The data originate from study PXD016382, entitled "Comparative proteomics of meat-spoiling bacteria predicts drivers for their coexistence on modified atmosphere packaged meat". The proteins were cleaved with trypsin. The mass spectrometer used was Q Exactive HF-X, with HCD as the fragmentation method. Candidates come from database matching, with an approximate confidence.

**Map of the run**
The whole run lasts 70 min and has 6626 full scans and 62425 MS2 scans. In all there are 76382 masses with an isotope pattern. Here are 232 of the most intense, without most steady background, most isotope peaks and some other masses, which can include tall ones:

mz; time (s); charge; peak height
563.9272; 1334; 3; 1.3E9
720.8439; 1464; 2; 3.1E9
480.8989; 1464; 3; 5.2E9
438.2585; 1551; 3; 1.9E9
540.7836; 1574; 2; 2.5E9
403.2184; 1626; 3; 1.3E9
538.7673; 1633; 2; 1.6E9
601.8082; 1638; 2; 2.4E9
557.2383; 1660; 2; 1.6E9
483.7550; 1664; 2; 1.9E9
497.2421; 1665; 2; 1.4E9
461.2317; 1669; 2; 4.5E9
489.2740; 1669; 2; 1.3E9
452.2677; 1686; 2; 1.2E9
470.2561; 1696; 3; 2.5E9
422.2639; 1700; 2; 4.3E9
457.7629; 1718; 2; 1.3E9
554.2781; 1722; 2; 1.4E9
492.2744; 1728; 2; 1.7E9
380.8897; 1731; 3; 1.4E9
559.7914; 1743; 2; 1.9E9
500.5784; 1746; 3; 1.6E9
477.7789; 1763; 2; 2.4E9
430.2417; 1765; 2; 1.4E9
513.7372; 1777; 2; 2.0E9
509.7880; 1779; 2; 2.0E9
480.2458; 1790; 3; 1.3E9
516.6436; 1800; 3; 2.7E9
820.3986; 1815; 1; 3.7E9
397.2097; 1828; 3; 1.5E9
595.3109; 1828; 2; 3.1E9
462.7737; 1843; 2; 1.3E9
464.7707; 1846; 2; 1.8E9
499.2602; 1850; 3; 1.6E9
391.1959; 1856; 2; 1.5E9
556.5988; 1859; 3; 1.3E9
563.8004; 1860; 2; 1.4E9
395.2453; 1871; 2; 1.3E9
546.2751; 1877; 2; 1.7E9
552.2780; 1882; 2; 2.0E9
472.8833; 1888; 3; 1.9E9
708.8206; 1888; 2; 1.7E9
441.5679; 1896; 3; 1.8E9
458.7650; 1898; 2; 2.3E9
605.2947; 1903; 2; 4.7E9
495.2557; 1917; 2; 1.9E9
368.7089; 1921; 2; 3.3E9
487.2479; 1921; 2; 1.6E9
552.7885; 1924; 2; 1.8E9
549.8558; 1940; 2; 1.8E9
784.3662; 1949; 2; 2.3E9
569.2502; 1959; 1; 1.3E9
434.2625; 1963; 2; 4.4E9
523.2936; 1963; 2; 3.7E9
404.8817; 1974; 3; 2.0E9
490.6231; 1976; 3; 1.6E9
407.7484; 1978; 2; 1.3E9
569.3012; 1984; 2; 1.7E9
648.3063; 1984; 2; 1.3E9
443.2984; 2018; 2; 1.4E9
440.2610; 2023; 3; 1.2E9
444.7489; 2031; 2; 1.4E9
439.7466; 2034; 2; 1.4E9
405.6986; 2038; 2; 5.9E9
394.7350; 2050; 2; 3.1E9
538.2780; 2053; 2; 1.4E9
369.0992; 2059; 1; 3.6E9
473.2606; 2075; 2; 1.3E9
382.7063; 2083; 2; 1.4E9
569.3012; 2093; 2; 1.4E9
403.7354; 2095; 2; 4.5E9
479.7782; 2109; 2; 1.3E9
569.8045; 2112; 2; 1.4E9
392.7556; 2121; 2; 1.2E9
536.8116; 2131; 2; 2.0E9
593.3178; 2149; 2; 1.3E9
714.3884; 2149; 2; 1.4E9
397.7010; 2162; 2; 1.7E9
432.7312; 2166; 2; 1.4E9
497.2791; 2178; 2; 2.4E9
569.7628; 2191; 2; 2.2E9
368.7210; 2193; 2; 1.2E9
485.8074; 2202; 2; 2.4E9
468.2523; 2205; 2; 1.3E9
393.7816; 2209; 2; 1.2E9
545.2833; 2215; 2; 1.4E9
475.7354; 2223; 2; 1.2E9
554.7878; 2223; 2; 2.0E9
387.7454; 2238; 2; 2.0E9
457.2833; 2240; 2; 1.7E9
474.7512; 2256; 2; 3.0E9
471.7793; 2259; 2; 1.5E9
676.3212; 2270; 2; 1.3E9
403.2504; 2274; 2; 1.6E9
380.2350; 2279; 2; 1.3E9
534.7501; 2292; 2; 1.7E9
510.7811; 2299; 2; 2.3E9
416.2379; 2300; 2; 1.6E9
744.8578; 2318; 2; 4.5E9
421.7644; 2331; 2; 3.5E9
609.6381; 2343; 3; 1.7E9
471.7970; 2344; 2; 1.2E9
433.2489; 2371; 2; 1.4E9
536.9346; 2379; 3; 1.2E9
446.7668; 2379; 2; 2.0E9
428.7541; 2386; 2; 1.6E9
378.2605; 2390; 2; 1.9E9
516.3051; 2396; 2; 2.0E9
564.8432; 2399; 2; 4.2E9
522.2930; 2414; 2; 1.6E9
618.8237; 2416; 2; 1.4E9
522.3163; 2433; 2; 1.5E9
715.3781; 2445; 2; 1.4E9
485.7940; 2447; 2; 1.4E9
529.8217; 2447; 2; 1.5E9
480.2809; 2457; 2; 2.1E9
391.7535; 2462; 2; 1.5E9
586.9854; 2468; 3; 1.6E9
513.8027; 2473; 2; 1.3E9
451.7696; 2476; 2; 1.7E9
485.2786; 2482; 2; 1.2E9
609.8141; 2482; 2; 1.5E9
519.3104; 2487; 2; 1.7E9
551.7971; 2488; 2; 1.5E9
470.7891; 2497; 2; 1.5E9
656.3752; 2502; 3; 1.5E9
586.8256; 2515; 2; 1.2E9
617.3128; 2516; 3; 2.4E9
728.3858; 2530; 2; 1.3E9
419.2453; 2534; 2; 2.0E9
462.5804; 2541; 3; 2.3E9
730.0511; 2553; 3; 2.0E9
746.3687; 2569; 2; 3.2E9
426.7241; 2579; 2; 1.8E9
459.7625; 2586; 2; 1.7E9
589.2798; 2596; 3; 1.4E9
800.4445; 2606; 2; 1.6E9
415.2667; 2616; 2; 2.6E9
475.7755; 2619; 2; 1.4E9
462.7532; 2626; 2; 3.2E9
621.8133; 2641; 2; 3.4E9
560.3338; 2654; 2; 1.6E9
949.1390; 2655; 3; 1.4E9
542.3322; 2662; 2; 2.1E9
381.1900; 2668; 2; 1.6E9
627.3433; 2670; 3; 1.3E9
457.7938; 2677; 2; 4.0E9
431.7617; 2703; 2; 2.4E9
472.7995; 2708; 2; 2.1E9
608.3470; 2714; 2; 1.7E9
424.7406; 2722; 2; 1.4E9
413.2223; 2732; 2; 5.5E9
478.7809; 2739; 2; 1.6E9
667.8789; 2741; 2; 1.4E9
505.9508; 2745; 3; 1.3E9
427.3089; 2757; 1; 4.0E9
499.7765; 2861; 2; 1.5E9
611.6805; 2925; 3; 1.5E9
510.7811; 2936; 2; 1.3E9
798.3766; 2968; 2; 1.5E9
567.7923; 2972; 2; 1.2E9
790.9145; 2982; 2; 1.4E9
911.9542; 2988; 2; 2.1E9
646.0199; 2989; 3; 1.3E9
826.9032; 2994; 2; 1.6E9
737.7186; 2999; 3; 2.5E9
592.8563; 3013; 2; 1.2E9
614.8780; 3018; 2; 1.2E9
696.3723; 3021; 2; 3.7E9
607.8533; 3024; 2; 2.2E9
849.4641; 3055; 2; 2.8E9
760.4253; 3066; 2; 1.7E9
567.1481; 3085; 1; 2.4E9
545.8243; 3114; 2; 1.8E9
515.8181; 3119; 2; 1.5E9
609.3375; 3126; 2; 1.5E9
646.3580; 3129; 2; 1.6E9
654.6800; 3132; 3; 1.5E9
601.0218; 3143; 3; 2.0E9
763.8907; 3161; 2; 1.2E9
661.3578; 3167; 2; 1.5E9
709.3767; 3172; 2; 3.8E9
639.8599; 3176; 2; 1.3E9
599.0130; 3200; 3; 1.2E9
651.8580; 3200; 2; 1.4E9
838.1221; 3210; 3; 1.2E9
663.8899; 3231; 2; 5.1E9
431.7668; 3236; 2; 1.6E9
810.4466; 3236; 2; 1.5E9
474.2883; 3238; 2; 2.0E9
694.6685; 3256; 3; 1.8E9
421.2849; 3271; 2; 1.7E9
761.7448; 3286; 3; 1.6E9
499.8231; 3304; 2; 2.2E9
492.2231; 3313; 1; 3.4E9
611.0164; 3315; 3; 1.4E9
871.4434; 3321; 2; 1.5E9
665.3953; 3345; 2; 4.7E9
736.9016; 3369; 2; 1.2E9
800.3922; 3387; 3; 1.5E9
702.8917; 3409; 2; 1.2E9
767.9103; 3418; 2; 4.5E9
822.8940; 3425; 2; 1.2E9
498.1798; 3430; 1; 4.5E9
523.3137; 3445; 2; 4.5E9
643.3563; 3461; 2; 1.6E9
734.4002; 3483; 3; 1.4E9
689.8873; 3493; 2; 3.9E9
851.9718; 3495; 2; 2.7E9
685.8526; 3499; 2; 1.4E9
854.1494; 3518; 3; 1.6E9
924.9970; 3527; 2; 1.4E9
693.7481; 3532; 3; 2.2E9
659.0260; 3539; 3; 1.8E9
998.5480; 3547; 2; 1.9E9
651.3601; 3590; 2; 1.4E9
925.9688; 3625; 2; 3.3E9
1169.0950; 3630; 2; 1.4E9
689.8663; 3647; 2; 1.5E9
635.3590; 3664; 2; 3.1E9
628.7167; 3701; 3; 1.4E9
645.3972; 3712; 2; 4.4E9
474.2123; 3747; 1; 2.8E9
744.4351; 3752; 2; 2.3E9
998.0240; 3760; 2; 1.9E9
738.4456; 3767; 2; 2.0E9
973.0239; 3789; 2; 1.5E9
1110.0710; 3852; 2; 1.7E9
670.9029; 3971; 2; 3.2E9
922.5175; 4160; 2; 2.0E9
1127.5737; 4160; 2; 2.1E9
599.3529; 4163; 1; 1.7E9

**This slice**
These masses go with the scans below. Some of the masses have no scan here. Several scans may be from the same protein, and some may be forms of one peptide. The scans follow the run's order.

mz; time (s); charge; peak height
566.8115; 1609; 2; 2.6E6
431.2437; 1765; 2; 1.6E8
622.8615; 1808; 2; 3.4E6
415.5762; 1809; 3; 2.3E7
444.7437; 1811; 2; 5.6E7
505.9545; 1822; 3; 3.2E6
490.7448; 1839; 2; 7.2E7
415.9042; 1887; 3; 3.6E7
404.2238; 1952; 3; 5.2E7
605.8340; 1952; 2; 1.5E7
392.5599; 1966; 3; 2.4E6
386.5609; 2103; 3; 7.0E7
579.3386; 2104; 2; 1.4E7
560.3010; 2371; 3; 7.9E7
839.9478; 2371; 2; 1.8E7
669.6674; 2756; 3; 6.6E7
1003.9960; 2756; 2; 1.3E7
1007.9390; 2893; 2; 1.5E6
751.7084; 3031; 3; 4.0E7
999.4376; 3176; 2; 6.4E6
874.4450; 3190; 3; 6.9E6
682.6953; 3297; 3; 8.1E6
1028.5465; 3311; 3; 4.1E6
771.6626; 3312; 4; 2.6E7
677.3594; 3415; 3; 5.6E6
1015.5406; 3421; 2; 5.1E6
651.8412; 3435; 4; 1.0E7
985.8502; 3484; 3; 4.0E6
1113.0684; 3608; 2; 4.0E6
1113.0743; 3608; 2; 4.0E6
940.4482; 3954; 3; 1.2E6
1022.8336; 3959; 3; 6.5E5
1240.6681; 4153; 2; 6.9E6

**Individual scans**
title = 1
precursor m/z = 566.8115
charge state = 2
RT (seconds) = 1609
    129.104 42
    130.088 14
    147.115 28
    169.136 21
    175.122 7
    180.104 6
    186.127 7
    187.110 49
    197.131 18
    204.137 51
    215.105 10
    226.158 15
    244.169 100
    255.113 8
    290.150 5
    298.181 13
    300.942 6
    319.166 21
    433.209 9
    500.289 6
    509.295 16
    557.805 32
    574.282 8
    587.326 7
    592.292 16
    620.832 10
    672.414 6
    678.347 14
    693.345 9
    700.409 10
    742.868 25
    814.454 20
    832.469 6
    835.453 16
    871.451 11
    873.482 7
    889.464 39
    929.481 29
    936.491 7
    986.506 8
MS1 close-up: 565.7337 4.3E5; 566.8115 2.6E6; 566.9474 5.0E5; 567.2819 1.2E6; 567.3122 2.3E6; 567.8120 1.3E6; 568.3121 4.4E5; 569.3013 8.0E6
Possible sequences:
#1 DRITTINN(+0.98)GK (very high)
Peak labels: y2 (204.14); y2-NH3 (187.11); y1-H2O (129.10); prec-H2O^2 (557.81); b8 (929.48); y1 (147.12); y3 (319.17); b7 (814.45); y9^2 (509.30); y1-NH3 (130.09); b6 (700.41); y4 (433.21); b9 (986.51); b2-NH3 (255.11); b5 (587.33); y2-H2O (186.13); a6 (672.41); y9-H2O^2 (500.29)

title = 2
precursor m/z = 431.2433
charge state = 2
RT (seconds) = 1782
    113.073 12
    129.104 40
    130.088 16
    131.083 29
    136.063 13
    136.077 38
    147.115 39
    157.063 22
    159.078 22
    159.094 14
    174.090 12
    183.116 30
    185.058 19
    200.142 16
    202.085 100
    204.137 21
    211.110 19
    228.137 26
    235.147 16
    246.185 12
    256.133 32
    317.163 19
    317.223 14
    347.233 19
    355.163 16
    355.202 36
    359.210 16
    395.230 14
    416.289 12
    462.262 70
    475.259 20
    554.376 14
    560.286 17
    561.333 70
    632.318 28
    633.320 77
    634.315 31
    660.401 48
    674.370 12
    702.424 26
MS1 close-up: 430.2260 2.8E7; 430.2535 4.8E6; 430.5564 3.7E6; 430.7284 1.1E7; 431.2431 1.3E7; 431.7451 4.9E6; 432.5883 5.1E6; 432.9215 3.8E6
Possible sequences:
#1 SNVVDTVK (very high)
Peak labels: b2 (202.09); y4 (462.26); y5 (561.33); y6 (660.40); y1-H2O (129.10); y1 (147.12); y3 (347.23); b2-NH3 (185.06); y1-NH3 (130.09); a2 (174.09); y2 (246.19)

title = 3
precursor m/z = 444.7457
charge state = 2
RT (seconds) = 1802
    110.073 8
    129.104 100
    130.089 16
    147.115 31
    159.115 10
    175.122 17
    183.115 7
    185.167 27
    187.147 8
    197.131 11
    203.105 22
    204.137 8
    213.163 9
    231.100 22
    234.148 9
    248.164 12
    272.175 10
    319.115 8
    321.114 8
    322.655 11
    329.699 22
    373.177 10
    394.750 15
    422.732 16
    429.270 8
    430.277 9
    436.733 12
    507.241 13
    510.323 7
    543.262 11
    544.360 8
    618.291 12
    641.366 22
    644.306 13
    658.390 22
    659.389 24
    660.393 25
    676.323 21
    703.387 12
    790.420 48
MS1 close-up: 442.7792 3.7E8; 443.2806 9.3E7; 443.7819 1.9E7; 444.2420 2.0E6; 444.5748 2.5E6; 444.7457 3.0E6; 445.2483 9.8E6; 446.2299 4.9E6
Possible sequences:
#1 LVVDEEGK (high)
Peak labels: y1 (147.12); a2 (185.17); y6 (676.32); y1-NH3 (130.09); b2 (213.16); y2 (204.14)

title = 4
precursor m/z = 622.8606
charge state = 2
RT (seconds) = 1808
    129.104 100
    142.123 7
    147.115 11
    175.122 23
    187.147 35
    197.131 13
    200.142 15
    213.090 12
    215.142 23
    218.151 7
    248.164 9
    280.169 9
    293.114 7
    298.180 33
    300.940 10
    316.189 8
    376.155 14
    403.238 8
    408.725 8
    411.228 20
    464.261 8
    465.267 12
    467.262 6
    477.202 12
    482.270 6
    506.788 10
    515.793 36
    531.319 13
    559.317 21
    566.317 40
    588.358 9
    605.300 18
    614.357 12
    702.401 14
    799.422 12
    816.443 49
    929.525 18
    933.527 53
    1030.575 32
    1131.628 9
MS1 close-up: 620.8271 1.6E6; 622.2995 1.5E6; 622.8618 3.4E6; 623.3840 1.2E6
Possible sequences:
#1 ITTINNGKLDR (very high)
Peak labels: y7 (816.44); y10^2 (566.32); y9^2 (515.79); a2 (187.15); b3-H2O (298.18); y9 (1030.58); b2 (215.14); y1 (175.12); y8 (929.53); y6 (702.40); b2-H2O (197.13); y7-NH3 (799.42); y8^2 (465.27); y9-H2O^2 (506.79); y10 (1131.63); y5 (588.36); b3 (316.19); y3 (403.24); y7^2 (408.73)

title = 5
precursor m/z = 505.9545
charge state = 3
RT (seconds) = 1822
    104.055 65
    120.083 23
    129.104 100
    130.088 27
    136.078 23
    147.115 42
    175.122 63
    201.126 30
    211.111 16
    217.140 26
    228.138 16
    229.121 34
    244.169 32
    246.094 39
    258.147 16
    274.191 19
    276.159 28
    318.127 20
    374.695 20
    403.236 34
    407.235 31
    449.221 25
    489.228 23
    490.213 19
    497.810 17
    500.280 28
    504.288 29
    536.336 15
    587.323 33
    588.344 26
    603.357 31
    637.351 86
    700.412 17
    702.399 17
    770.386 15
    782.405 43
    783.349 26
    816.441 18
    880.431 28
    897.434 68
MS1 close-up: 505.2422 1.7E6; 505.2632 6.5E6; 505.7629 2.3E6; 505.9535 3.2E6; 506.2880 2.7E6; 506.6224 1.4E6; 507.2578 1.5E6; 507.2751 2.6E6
Relative to scan 4, this peptide measures about 271.14 Da heavier. The peaks in common include that scan's y1, y3, y6 and y7. Moved by the same mass: that scan's b3 to 587.32 (b5 here).
Possible sequences:
#1 DRITTINNGKLDR (very high)
Peak labels: y1 (175.12); y3 (403.24); b5 (587.32); prec-NH3^3 (500.28); y7 (816.44); b6 (700.41); y6 (702.40)

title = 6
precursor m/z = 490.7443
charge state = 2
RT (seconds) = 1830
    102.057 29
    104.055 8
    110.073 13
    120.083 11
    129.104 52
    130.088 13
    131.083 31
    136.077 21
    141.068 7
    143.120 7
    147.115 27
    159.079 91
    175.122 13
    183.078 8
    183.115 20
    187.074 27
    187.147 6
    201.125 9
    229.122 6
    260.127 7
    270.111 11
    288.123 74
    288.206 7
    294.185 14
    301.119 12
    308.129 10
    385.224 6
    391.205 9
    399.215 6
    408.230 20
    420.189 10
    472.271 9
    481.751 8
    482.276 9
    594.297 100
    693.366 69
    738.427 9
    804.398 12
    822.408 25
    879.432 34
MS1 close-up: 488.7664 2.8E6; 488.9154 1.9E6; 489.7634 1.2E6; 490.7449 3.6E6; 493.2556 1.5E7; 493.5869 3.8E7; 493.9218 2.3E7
Possible sequences:
#1 TGEVGENFK (very high)
Peak labels: y5 (594.30); b2 (159.08); b3 (288.12); y6 (693.37); y1-H2O (129.10); y8 (879.43); a2 (131.08); imm E (102.06); int(GE) (187.07); y1 (147.12); y7 (822.41); y3 (408.23); y2 (294.19); y1-NH3 (130.09); int(GEN) (301.12); y7-H2O (804.40); imm F (120.08); b3-H2O (270.11); int(EV-CO) (201.13); y3-NH3 (391.21); b2-H2O (141.07); a3 (260.13); int(EV) (229.12)

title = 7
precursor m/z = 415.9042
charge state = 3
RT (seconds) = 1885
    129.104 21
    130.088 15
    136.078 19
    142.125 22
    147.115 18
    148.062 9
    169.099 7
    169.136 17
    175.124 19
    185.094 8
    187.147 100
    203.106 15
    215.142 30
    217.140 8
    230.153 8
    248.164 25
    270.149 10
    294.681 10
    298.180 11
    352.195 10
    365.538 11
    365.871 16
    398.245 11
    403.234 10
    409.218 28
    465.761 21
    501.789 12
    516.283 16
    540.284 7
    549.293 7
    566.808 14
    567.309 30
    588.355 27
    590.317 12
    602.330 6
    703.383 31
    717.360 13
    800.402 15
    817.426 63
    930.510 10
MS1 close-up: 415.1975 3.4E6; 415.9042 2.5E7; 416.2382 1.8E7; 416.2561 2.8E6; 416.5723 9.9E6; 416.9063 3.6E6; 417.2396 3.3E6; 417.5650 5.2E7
Relative to scan 4, this peptide measures about 0.98 Da heavier. The peaks in common include that scan's b2, y1, y3 and y5. Shifted by that mass, divided by the ion's charge: scan 4's y6 to 703.38, y7 to 817.43, y7^2 to 409.22, y8 to 930.51, y8^2 to 465.76.
Possible sequences:
#1 ITTINN(+0.98)GKLDR (very high)
Peak labels: a2 (187.15); y7 (817.43); y6 (703.38); b2 (215.14); y7^2 (409.22); y5 (588.36); y8^2 (465.76); y1 (175.12); y9^2 (516.28); int(TT) (203.11); y7-NH3 (800.40); y10^2 (566.81); b3-H2O (298.18); y5^2 (294.68); y8 (930.51); y6^2 (352.20); y3 (403.23); int(TT-H2O) (185.09)

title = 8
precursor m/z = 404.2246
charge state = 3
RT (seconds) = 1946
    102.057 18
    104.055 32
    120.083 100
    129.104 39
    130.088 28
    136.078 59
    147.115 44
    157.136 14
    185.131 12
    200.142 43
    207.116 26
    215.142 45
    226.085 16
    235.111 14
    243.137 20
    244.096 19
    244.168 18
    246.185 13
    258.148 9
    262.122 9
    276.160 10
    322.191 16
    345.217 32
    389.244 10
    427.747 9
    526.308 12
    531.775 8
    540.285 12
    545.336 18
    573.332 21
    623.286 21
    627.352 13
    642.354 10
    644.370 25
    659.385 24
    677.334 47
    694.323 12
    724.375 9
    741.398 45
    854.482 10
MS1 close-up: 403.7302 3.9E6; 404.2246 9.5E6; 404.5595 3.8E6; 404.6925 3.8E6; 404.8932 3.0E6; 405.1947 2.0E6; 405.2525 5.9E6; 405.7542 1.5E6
Possible sequences:
#1 IENINTHLEK (very high)
Peak labels: a2 (215.14); y6 (741.40); y1 (147.12); y1-H2O (129.10); y1-NH3 (130.09); b2 (243.14); imm E (102.06); y5 (627.35); y4 (526.31); y9-H2O^2 (540.29); y7 (854.48); y2 (276.16); y3 (389.24); y2-H2O (258.15); y6-NH3 (724.38); y7^2 (427.75)

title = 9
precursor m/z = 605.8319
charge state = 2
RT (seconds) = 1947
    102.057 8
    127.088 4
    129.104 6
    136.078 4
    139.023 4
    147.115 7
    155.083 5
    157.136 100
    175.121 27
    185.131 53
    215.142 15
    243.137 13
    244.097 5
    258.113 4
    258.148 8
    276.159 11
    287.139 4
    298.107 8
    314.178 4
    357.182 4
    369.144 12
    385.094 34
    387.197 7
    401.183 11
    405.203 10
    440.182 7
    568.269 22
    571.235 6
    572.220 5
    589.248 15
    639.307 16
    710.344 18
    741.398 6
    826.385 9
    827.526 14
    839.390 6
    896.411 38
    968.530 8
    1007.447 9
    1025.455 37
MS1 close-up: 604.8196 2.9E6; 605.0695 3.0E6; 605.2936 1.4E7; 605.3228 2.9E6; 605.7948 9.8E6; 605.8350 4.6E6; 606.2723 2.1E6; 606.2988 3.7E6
The same neutral mass as scan 8, in a different charge state and at about the same time. The peaks in common include scan 8's b2, y1, y2 and y6.
Possible sequences:
#1 IENINTHLEK (high)
Peak labels: a2 (215.14); b2 (243.14); y2 (276.16); imm E (102.06); y8 (968.53); y2-H2O (258.15); y1 (147.12); y6 (741.40); y1-H2O (129.10); y5^2 (314.18); b3 (357.18)
Probable co-eluting peptide: ALEGEAAYEEK (2+, m/z 605.29): b2 (185.13); y3 (405.20); y4 (568.27); y5 (639.31); y6 (710.34); y7 (839.39); y8 (896.41); y9 (1025.46)

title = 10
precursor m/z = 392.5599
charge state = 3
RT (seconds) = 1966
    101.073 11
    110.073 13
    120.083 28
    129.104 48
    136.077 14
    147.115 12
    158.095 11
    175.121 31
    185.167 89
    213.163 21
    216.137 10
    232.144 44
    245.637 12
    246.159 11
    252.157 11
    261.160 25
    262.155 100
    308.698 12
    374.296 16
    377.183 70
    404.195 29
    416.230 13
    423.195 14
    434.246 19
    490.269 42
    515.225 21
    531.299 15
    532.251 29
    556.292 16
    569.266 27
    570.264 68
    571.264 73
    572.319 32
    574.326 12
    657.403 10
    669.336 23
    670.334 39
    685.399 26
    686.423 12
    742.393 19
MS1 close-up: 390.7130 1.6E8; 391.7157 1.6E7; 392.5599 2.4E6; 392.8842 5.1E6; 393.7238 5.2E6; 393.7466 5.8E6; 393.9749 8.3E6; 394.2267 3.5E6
Possible sequences: no confident match

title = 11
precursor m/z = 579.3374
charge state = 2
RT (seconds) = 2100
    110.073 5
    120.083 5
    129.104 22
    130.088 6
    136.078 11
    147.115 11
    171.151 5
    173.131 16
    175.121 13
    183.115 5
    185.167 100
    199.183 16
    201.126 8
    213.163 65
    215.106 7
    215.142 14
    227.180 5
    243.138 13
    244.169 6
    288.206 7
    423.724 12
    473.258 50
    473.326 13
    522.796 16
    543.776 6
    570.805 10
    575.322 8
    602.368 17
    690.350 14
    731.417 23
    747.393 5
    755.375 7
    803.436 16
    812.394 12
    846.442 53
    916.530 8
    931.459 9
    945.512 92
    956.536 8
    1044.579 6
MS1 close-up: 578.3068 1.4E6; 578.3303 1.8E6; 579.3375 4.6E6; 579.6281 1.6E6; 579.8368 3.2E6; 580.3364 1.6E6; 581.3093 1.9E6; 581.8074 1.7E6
Relative to scan 3, this peptide measures about 269.18 Da heavier. Shared peaks include that scan's b2. Moved by the same mass: that scan's y2 to 473.33 (y4 here), y6 to 945.51 (y8 here).
Possible sequences:
#1 LVVDEEGKLR (very high)
Peak labels: a2 (185.17); y8 (945.51); b2 (213.16); y7 (846.44); y8^2 (473.26); y6 (731.42); y5 (602.37); y9^2 (522.80); y1 (175.12); y4 (473.33); y7^2 (423.72); int(VD) (215.11); y2 (288.21); y9 (1044.58)

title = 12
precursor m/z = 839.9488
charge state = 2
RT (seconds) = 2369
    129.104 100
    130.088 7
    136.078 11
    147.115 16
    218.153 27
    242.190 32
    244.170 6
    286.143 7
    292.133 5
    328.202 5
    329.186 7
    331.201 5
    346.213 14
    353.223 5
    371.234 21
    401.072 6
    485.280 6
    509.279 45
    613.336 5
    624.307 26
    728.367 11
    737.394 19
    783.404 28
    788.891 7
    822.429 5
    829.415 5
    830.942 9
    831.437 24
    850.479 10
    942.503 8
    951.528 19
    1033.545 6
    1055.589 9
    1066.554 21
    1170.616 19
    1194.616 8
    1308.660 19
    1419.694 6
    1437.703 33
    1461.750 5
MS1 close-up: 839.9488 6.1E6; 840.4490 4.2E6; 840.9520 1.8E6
Possible sequences:
#1 LKENQDTLLDYQAK (very high)
Peak labels: y1-H2O (129.10); y4 (509.28); y12 (1437.70); b2 (242.19); y13^2 (783.40); y2 (218.15); y5 (624.31); prec-NH3^2 (831.44); y9 (1066.55); b3 (371.23); y6 (737.39); y11 (1308.66); y8 (951.53); b10 (1170.62); y1 (147.12); y3 (346.21); b6 (728.37); imm Y (136.08); y7 (850.48); b9 (1055.59); prec-H2O^2 (830.94); b8 (942.50); y10 (1194.62); y1-NH3 (130.09); y3-NH3 (329.19); y12-H2O (1419.69); b4 (485.28); b5 (613.34); y3-H2O (328.20); b3-H2O (353.22); b7 (829.42); b12 (1461.75); int(YQ) (292.13)

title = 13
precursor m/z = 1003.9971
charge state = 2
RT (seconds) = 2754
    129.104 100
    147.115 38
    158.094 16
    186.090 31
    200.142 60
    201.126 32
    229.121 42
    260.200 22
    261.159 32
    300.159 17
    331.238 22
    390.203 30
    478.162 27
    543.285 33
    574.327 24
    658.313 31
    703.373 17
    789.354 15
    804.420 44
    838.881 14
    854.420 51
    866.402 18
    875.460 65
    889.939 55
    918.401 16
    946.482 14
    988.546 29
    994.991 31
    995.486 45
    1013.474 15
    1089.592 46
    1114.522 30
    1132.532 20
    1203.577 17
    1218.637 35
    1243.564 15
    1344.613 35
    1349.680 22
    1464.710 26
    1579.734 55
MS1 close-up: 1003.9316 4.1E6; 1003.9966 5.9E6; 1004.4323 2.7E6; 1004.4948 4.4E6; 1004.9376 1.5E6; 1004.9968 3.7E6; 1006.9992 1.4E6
Possible sequences:
#1 DIAKDDMETLATENEAIK (very high)
Peak labels: y1-H2O (129.10); y8 (875.46); int(AK) (200.14); y16^2 (889.94); y14 (1579.73); y15^2 (854.42); y10 (1089.59); prec-NH3^2 (995.49); y7 (804.42); b2 (229.12); y1 (147.12); y11 (1218.64); b5 (543.29); a2 (201.13); b6 (658.31); prec-H2O^2 (994.99); b10-H2O (1114.52); y9 (988.55); y13 (1464.71); y5 (574.33); y2 (260.20); y12 (1349.68); y3 (331.24); b10 (1132.53); y6 (703.37); b11 (1203.58); b3 (300.16); b8 (918.40); b7 (789.35); y17^2 (946.48); b15^2 (838.88)

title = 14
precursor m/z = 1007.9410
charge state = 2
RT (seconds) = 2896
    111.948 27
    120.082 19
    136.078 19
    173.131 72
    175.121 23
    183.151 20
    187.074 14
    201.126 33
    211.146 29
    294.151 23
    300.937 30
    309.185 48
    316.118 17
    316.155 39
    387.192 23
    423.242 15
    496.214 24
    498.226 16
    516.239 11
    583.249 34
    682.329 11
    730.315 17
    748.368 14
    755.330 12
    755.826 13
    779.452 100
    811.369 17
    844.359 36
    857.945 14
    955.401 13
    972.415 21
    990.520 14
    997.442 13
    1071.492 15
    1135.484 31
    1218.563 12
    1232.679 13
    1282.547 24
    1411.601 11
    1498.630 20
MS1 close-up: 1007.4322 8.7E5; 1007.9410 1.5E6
Possible sequences:
#1 TVDAESEFYQNFSSDM(+15.99)K via the M+1 peak (very high)
Peak labels: a2 (173.13); b3 (316.16); y7 (844.36); y5 (583.25); b2 (201.13); y9 (1135.48); y10 (1282.55); y4 (496.21); b4 (387.19); y2 (294.15); y8 (972.42); y12 (1498.63); imm Y (136.08); imm F (120.08); y6 (730.32); int(DAE) (316.12); b5-H2O (498.23); y9-CH4SO (1071.49); int(DA) (187.07); y8-NH3 (955.40); y10-CH4SO (1218.56); b5 (516.24); y11 (1411.60)

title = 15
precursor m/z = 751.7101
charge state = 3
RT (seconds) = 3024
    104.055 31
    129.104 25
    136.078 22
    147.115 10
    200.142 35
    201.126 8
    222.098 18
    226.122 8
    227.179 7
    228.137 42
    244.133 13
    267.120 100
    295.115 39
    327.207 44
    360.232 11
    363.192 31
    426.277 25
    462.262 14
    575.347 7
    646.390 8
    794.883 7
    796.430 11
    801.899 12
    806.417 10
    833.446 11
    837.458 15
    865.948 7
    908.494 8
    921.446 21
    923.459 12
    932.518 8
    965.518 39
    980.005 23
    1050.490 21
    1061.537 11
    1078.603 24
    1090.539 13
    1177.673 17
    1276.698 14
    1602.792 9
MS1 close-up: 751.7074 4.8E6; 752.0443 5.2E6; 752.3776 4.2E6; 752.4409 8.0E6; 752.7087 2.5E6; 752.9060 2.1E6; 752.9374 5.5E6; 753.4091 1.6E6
Possible sequences:
#1 MYIDKPGGIDIEDC(+57.02)ALVSEK (very high)
Peak labels: a2 (267.12); b2 (295.12); y3 (363.19); imm M (104.06); y1-H2O (129.10); y18^2 (980.01); imm Y (136.08); y9 (1050.49); y8 (921.45); y4 (462.26); b10 (1090.54); int(DK) (244.13); y15^2 (801.90); y17^2 (923.46); y19^2 (1061.54); y1 (147.12); y7 (806.42); y15 (1602.79); y6 (646.39); y5 (575.35); y16^2 (865.95)
Probable co-eluting peptide: NIVVIGAGYAGVAATK (2+, m/z 752.43): b2 (228.14); b3 (327.21); b4 (426.28); y9 (837.46); y10 (908.49); y11 (965.52); y12 (1078.60); y13 (1177.67)

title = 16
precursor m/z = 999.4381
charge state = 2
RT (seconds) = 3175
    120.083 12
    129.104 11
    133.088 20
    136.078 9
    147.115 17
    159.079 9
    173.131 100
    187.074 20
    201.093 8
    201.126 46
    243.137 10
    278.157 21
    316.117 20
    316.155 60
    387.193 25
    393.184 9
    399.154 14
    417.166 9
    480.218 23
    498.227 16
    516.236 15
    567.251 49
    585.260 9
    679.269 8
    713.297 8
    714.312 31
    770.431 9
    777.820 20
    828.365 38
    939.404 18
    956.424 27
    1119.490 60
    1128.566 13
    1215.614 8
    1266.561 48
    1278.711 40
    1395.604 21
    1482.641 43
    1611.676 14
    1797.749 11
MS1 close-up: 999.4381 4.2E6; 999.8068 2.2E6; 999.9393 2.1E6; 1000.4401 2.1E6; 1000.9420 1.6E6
Possible sequences:
#1 TVDAESEFYQNFSSDMK (very high)
Peak labels: a2 (173.13); y9 (1119.49); b3 (316.16); y5 (567.25); y10 (1266.56); b2 (201.13); y12 (1482.64); y7 (828.37); y8 (956.42); b4 (387.19); y4 (480.22); y2 (278.16); y11 (1395.60); int(DAE) (316.12); int(DA) (187.07); y8-NH3 (939.40); y1 (147.12); b5-H2O (498.23); b5 (516.24); y13 (1611.68); imm F (120.08); y15 (1797.75); y1-H2O (129.10); y3 (393.18); int(DA-CO) (159.08); b6-H2O (585.26); int(AESE) (417.17); imm Y (136.08)

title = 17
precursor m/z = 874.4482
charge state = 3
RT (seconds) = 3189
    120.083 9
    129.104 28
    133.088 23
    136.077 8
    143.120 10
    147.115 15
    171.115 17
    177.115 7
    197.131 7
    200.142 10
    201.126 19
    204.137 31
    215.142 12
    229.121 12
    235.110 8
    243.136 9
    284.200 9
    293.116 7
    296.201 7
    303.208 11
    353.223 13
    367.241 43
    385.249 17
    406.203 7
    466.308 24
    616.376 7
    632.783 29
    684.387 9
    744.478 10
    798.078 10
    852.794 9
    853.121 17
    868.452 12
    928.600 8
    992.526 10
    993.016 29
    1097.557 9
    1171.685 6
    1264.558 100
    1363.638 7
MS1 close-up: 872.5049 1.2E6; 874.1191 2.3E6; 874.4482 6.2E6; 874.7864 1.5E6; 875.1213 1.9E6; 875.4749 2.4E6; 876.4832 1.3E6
Possible sequences:
#1 DIAKDDM(+15.99)ETLATENEAIKEALVGK via the M+1 peak (moderate)
#2 DIAKDDM(+15.99)ETLATEN(+0.98)EAIKEALVGK (very low)
Peak labels for the leading candidate: y2 (204.14); y1-H2O (129.10); a2 (201.13); y1 (147.12); b2 (229.12); y3 (303.21); y22^3 (798.08); y7 (744.48); y9 (928.60); y6 (616.38); y11 (1171.69)

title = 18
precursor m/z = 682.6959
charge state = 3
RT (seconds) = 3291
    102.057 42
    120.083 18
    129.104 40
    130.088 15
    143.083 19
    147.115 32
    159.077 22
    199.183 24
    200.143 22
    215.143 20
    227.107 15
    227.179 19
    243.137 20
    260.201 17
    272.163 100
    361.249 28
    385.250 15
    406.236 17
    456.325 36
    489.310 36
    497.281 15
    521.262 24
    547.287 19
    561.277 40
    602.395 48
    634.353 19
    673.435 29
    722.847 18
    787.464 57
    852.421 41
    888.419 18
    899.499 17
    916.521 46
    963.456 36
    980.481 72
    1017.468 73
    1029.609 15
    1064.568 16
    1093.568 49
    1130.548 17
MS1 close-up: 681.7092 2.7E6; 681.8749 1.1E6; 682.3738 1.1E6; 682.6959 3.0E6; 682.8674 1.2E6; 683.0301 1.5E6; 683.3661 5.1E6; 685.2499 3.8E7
Possible sequences:
#1 KAVDM(+15.99)PETELENAIQTLK (very high)
Peak labels: b9 (1017.47); y5 (602.40); y8 (916.52); imm E (102.06); y1-H2O (129.10); b5 (561.28); y4 (489.31); y1 (147.12); y6 (673.44); y3 (361.25); b2 (200.14); int(TL) (215.14); int(EL) (243.14); b8 (888.42); b13^2 (722.85); y2 (260.20); y8-NH3 (899.50); b10 (1130.55); y9 (1029.61); int(PE) (227.11); b5-CH4SO (497.28); y1-NH3 (130.09)

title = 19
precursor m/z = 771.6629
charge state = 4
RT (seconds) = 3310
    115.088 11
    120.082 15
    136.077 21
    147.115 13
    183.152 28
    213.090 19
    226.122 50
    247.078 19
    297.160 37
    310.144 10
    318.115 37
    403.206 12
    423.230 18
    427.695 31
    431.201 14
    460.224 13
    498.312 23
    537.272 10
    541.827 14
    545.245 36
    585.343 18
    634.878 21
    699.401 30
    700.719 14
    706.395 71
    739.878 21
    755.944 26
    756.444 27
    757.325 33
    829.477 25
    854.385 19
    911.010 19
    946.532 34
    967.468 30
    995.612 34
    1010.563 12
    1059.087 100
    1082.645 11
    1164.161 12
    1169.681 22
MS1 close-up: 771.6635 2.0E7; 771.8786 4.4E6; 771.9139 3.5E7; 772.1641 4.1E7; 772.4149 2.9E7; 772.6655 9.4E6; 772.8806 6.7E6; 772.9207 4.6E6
Possible sequences:
#1 MDAINPDPIPQAYFLEVSSPGAERPLKK (very high)
Peak labels: y19^2 (1059.09); y19^3 (706.40); int(PQ) (226.12); b3 (318.12); int(PQA) (297.16); b5 (545.25); y9 (995.61); y17^2 (946.53); b7 (757.33); b9 (967.47); y13^2 (699.40); y14^2 13C (756.44); y14^2 (755.94); y15^2 (829.48); y9^2 (498.31); y11 (1169.68); y12^2 (634.88); imm Y (136.08); y16^2 (911.01); int(PD) (213.09); b8 (854.39); b2 (247.08); int(PDPI) (423.23); y11^2 (585.34); imm F (120.08); b4 (431.20); y10^2 (541.83); int(PQAY) (460.22); y1 (147.12); a4 (403.21); y18^2 (1010.56); y21^2 (1164.16); y10 (1082.65); int(PDP) (310.14)

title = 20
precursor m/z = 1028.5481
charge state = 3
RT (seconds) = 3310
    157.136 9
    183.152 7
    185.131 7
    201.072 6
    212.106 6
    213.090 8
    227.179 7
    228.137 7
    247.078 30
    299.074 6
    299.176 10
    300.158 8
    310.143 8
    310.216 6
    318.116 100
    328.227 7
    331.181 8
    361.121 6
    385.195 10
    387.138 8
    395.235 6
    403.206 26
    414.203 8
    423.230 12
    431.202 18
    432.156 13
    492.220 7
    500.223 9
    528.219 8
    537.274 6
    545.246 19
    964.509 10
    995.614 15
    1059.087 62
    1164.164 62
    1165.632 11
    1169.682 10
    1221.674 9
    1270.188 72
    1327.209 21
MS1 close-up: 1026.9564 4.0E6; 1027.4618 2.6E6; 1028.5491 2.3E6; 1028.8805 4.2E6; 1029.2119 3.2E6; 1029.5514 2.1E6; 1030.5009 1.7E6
The same neutral mass as scan 19, in a different charge state and at about the same time. Shared peaks include scan 19's b2, b3, b4, b5, y9, y11, y19^2 and y21^2.
Possible sequences:
#1 MDAINPDPIPQAYFLEVSSPGAERPLKK (high)
Peak labels: b3 (318.12); y23^2 (1270.19); y19^2 (1059.09); y21^2 (1164.16); b2 (247.08); a4 (403.21); y24^2 (1327.21); b5 (545.25); b4 (431.20); y9 (995.61); int(PDPI) (423.23); y11 (1169.68); int(AIN) (299.18); int(AI-CO) (157.14); y22^2 (1221.67); b5-NH3 (528.22); int(PDP) (310.14); int(PD) (213.09); int(DAIN) (414.20); int(DAI) (300.16); int(IN) (228.14); int(AI) (185.13); int(NP) (212.11)

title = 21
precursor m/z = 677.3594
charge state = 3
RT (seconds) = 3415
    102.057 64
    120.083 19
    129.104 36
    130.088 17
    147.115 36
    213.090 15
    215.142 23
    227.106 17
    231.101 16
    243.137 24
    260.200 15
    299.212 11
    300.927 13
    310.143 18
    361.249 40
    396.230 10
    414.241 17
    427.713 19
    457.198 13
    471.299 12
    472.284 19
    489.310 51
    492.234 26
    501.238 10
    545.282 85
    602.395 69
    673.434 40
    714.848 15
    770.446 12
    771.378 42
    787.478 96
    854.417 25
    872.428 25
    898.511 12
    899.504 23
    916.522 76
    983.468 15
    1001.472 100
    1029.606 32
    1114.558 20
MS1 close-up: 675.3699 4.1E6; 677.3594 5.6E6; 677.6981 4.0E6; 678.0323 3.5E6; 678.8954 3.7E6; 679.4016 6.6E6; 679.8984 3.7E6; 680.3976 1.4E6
Relative to scan 18, the neutral mass is about 16.01 Da lighter. Recurring here: scan 18's y1, y2, y3, y4, y5, y6, y8 and y9. Shifted by that mass, divided by the ion's charge: that scan's b8 to 872.43, b9 to 1001.47, b10 to 1114.56, b13^2 to 714.85.
Possible sequences:
#1 KAVDMPETELENAIQTLK (high)
Peak labels: b9 (1001.47); y7 (787.48); b5 (545.28); y8 (916.52); y5 (602.40); imm E (102.06); y4 (489.31); b7 (771.38); y3 (361.25); y6 (673.43); y1-H2O (129.10); y1 (147.12); y9 (1029.61); b9-H2O^2 (492.23); b8 (872.43); b8-H2O (854.42); int(EL) (243.14); int(TL) (215.14); b10 (1114.56); b8-H2O^2 (427.71); y4-NH3 (472.28); int(PE) (227.11); y1-NH3 (130.09); b4 (414.24); int(ET) (231.10); b9-H2O (983.47); int(ET-H2O) (213.09); y2 (260.20); b13^2 (714.85); int(PETE) (457.20); y7-NH3 (770.45); y4-H2O (471.30); y8-H2O (898.51); b3 (299.21); b4-H2O (396.23); b9^2 (501.24)

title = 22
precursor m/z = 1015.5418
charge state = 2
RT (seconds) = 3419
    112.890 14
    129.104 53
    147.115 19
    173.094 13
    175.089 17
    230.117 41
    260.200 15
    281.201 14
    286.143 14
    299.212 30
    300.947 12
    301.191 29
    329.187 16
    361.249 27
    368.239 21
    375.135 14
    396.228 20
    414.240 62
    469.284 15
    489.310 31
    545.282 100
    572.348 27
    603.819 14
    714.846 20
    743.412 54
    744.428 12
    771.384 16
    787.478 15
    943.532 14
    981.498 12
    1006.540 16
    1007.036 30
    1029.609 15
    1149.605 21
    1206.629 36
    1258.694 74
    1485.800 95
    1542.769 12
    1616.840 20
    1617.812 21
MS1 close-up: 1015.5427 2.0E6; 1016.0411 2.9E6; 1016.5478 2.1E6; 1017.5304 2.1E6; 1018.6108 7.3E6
The same neutral mass as scan 21, at another charge and at about the same time. Recurring here: that scan's b7, b13^2, y1, y2, y3, y4, y7 and y9.
Possible sequences:
#1 KAVDMPETELENAIQTLK (very high)
Peak labels: b5 (545.28); y13 (1485.80); b4 (414.24); y1-H2O (129.10); int(QT) (230.12); y4 (489.31); b3 (299.21); prec-NH3^2 (1007.04); y3 (361.25); b13^2 (714.85); b4-H2O (396.23); y14 (1616.84); y1 (147.12); prec-H2O^2 (1006.54); b7 (771.38); y2 (260.20); y9 (1029.61); y7 (787.48); int(AVD) (286.14); b3-H2O (281.20)

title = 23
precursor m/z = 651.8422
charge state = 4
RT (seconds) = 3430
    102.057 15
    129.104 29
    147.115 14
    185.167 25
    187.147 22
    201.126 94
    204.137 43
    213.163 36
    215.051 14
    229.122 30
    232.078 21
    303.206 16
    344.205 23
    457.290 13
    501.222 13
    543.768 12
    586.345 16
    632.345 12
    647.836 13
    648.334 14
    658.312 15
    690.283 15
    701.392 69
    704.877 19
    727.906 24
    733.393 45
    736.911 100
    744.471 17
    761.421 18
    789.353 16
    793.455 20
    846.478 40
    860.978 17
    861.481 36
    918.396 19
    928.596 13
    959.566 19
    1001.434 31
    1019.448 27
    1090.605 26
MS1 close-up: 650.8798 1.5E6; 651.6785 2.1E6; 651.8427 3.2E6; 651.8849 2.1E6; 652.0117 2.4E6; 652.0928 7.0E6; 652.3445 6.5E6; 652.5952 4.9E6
Against scan 13, the neutral mass is about 597.36 Da heavier. Shared peaks include that scan's b2, b6, b7, b8 and y1. Shifted by that mass: scan 13's y3 to 928.60 (y9 here).
Possible sequences:
#1 DIAKDDMETLATENEAIKEALVGK (very high)
Peak labels: y14^2 (736.91); a2 (201.13); y13^2 (701.39); y2 (204.14); int(LV) (213.16); b9-H2O (1001.43); b2 (229.12); y1-H2O (129.10); b9 (1019.45); int(LV-CO) (185.17); y14-H2O^2 (727.91); y15^2 (793.46); b8 (918.40); y7 (744.47); y3 (303.21); y11^2 (586.35); b7 (789.35); imm E (102.06); b6 (658.31); y1 (147.12); b9-H2O^2 (501.22); y9 (928.60)

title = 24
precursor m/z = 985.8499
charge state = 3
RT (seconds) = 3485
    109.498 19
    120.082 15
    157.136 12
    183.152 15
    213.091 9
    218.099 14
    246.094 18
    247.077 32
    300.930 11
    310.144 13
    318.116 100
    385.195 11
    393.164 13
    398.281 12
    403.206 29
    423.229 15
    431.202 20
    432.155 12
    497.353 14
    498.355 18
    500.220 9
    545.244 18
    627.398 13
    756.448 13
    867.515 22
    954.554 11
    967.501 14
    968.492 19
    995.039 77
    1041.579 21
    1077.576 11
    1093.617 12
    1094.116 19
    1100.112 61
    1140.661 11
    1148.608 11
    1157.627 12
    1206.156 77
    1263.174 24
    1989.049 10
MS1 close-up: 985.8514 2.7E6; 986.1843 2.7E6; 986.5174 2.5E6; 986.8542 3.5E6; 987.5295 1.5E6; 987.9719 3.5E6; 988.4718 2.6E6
Relative to scan 20, the neutral mass is about 128.09 Da lighter. Recurring here: that scan's b2, b3, b4 and b5. Shifted by that mass, divided by the ion's charge: that scan's y9 to 867.52 (y8 here), y11 to 1041.58 (y10 here), y19^2 to 995.04 (y18^2 here), y21^2 to 1100.11 (y20^2 here), y22^2 to 1157.63 (y21^2 here).
Possible sequences:
#1 MDAINPDPIPQAYFLEVSSPGAERPLK (high)
Peak labels: b3 (318.12); y18^2 (995.04); y22^2 (1206.16); y20^2 (1100.11); b2 (247.08); a4 (403.21); y23^2 (1263.17); y8 (867.52); y10 (1041.58); b4 (431.20); b5 (545.24); imm F (120.08); int(PDPI) (423.23); int(PDP) (310.14); y21^2 (1157.63); y21-H2O^2 (1148.61); y9 (954.55); y11 (1140.66); y18 (1989.05); int(PD) (213.09)

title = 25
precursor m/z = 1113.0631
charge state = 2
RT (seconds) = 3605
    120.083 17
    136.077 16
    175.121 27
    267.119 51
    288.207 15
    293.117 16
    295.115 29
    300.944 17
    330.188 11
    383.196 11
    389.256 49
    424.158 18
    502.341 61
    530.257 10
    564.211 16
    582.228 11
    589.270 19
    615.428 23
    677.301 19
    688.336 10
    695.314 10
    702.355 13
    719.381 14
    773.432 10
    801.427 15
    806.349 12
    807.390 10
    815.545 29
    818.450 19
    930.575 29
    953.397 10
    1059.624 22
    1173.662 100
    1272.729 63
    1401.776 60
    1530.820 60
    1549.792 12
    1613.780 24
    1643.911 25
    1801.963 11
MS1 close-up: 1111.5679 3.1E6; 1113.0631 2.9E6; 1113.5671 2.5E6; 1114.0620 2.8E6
Possible sequences:
#1 MYEGTLEEVNEDSLILTIR (high)
Peak labels: y10 (1173.66); y11 (1272.73); y4 (502.34); y12 (1401.78); y13 (1530.82); a2 (267.12); y3 (389.26); y7 (815.55); b2 (295.12); y8 (930.58); y1 (175.12); y14 (1643.91); y5 (615.43); y9 (1059.62); b6-H2O (677.30); b3 (424.16); int(YE) (293.12); imm Y (136.08); y2 (288.21); b7-H2O (806.35); y16 (1801.96); b5 (582.23); b6 (695.31); b8 (953.40)

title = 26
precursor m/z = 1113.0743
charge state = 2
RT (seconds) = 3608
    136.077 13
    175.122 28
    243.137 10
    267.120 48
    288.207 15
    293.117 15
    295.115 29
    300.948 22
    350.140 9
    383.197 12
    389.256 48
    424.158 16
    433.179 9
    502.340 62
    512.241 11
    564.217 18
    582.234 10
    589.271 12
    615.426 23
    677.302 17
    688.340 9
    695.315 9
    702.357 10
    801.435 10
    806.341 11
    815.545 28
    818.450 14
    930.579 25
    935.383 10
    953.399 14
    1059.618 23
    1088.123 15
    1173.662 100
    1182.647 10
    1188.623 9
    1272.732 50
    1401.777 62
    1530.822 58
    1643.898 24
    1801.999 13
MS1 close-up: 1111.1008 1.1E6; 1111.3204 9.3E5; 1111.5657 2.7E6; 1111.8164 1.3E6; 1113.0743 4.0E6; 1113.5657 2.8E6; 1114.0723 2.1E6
The same precursor as scan 25 and at about the same time. The peaks in common include scan 25's y7, y8, y9, y10, y11, y12, y13 and y14.
Possible sequences:
#1 MYEGTLEEVNEDSLILTIR (very high)
Peak labels: y10 (1173.66); y12 (1401.78); y4 (502.34); y13 (1530.82); y11 (1272.73); y3 (389.26); a2 (267.12); b2 (295.12); y1 (175.12); y7 (815.55); y8 (930.58); y14 (1643.90); y9 (1059.62); y5 (615.43); b5-H2O (564.22); b6-H2O (677.30); b3 (424.16); y2 (288.21); int(YE) (293.12); b8 (953.40); imm Y (136.08); int(LE) (243.14); b5 (582.23); b6 (695.32); int(YEG) (350.14)

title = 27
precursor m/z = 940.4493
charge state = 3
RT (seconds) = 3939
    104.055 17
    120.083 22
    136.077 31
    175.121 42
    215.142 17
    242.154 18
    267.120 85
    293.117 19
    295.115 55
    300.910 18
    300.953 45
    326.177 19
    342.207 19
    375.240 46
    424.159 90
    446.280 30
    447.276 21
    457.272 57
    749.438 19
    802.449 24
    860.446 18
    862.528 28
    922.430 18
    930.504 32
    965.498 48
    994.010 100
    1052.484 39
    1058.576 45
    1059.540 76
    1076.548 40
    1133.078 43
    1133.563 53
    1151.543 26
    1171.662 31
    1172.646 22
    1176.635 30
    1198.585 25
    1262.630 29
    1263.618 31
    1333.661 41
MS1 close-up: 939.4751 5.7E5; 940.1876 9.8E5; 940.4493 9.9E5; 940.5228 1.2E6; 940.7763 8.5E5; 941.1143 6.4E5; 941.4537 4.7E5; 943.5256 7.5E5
Possible sequences:
#1 MYEMFMGPLDSAIAWSENGLEGSRK (high)
Peak labels: y19^2 (994.01); b3 (424.16); a2 (267.12); y20^2 (1059.54); b2 (295.12); y18^2 (965.50); y12 (1333.66); y10 (1076.55); imm Y (136.08); y11 (1262.63); y22^2 (1198.59); imm F (120.08); y4 (447.28); int(YE) (293.12); int(PLD) (326.18); imm M (104.06)
Probable co-eluting peptide: LHQVATVILDEADQLLQQDQLATVR (3+, m/z 939.86): y1 (175.12); y3 (375.24); y4 (446.28); b7 (749.44); y7 (802.45); b8 (862.53); y9 (1058.58); y10 (1171.66)

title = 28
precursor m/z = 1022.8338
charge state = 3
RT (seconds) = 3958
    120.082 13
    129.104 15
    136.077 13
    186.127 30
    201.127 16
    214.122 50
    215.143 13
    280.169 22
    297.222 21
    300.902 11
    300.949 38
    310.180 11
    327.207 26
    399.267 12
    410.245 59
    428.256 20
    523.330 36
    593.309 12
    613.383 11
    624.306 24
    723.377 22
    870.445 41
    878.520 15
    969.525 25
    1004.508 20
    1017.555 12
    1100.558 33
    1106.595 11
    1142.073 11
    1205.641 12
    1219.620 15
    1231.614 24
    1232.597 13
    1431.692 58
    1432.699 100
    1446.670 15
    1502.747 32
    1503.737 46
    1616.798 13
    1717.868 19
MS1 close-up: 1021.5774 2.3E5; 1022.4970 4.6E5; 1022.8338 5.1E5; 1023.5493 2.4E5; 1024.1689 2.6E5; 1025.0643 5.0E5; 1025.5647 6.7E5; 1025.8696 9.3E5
Possible sequences:
#1 VTEDYQSLHFNTAISQMMVFVNEAYK via the M+1 peak (high)
Peak labels: y7 (870.45); y9 (1100.56); y8 (969.53); y5 (624.31); y6 (723.38); b2 (201.13); y1-H2O (129.10); imm Y (136.08); imm F (120.08); y2 (310.18)

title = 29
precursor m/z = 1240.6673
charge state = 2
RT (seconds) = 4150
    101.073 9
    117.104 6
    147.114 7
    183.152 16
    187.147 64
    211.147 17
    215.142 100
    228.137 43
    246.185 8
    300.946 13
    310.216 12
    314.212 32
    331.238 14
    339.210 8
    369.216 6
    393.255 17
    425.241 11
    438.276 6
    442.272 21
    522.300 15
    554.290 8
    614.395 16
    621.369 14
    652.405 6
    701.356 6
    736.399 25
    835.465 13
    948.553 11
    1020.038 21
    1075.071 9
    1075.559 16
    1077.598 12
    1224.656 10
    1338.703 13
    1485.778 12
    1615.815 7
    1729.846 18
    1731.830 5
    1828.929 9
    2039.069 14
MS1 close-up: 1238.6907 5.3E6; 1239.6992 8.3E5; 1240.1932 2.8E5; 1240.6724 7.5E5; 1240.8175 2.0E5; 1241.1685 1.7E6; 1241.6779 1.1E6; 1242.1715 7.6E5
Possible sequences:
#1 TIVQPIVDEFNFELVDVEFVK (very high)
Peak labels: b2 (215.14); a2 (187.15); int(VQ) (228.14); b3 (314.21); y6 (736.40); y17^2 (1020.04); b4 (442.27); y14 (1729.85); y3 (393.26); int(PI) (211.15); y18-NH3^2 (1075.56); int(PI-CO) (183.15); y4 (522.30); y17 (2039.07); y5 (621.37); y11 (1338.70); y7 (835.47); int(PIV) (310.22); y9 (1077.60); y12 (1485.78); b4-NH3 (425.24); y8 (948.55); y10 (1224.66); y18-H2O^2 (1075.07); y15 (1828.93); imm Q (101.07); int(PIVDE) (554.29); int(QPI) (339.21); y2 (246.19); y1 (147.11); int(PIVDEF) (701.36); b6 (652.41); int(IVQP) (438.28)

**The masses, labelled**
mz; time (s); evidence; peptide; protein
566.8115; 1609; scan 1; DRITTINN(+0.98)GK; leuS
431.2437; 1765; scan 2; SNVVDTVK; rimP
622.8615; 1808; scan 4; ITTINNGKLDR; leuS
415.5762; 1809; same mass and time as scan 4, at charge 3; ITTINNGKLDR; leuS
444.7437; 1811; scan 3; LVVDEEGK; leuS
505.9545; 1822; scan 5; DRITTINNGKLDR; leuS
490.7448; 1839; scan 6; TGEVGENFK; YkyA family protein (A0AAW9JNS2)
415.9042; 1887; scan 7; ITTINN(+0.98)GKLDR; leuS
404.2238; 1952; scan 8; IENINTHLEK; YkyA family protein (A0AAW9JNS2)
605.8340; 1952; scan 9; IENINTHLEK; YkyA family protein (A0AAW9JNS2)
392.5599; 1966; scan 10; unknown; -
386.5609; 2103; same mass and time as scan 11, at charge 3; LVVDEEGKLR; leuS
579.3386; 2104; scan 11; LVVDEEGKLR; leuS
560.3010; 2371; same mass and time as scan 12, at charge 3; LKENQDTLLDYQAK; YkyA family protein (A0AAW9JNS2)
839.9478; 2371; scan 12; LKENQDTLLDYQAK; YkyA family protein (A0AAW9JNS2)
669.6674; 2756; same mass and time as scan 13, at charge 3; DIAKDDMETLATENEAIK; leuS
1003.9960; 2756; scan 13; DIAKDDMETLATENEAIK; leuS
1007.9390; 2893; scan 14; TVDAESEFYQNFSSDM(+15.99)K via the M+1 peak; YkyA family protein (A0AAW9JNS2)
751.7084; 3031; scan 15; MYIDKPGGIDIEDC(+57.02)ALVSEK; rimP
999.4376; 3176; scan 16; TVDAESEFYQNFSSDMK; YkyA family protein (A0AAW9JNS2)
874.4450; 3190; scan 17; DIAKDDM(+15.99)ETLATENEAIKEALVGK via the M+1 peak (uncertain); leuS
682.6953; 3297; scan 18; KAVDM(+15.99)PETELENAIQTLK; YkyA family protein (A0AAW9JNS2)
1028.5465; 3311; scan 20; MDAINPDPIPQAYFLEVSSPGAERPLKK; rimP
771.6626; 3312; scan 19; MDAINPDPIPQAYFLEVSSPGAERPLKK; rimP
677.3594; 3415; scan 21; KAVDMPETELENAIQTLK; YkyA family protein (A0AAW9JNS2)
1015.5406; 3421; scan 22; KAVDMPETELENAIQTLK; YkyA family protein (A0AAW9JNS2)
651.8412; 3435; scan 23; DIAKDDMETLATENEAIKEALVGK; leuS
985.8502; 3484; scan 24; MDAINPDPIPQAYFLEVSSPGAERPLK; rimP
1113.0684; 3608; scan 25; MYEGTLEEVNEDSLILTIR; rimP
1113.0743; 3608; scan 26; MYEGTLEEVNEDSLILTIR; rimP
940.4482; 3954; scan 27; MYEMFMGPLDSAIAWSENGLEGSRK; leuS
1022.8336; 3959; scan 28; VTEDYQSLHFNTAISQMMVFVNEAYK via the M+1 peak; leuS
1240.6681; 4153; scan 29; TIVQPIVDEFNFELVDVEFVK; rimP

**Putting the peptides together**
- Scans 1, 3, 4, 5, 7, 11, 13, 17, 23, 27 and 28: 9 peptides of Leucine--tRNA ligase (leuS, A0AAW9K734). These scans cover residues 601-625, 633-655, 664-689 and 763-786 of its 804 residues.
- Scans 2, 15, 19, 20, 24, 25, 26 and 29: 6 peptides of Ribosome maturation factor RimP (rimP, A0AAW9JNE5). These scans cover residues 2-30, 39-58, 63-90 and 115-133 of its 157 residues.
- Scans 6, 8, 9, 12, 14, 16, 18, 21 and 22: 5 peptides of YkyA family protein (RAK27_01045, A0AAW9JNS2). These scans cover residues 48-57, 86-94, 110-141 and 157-173 of its 224 residues.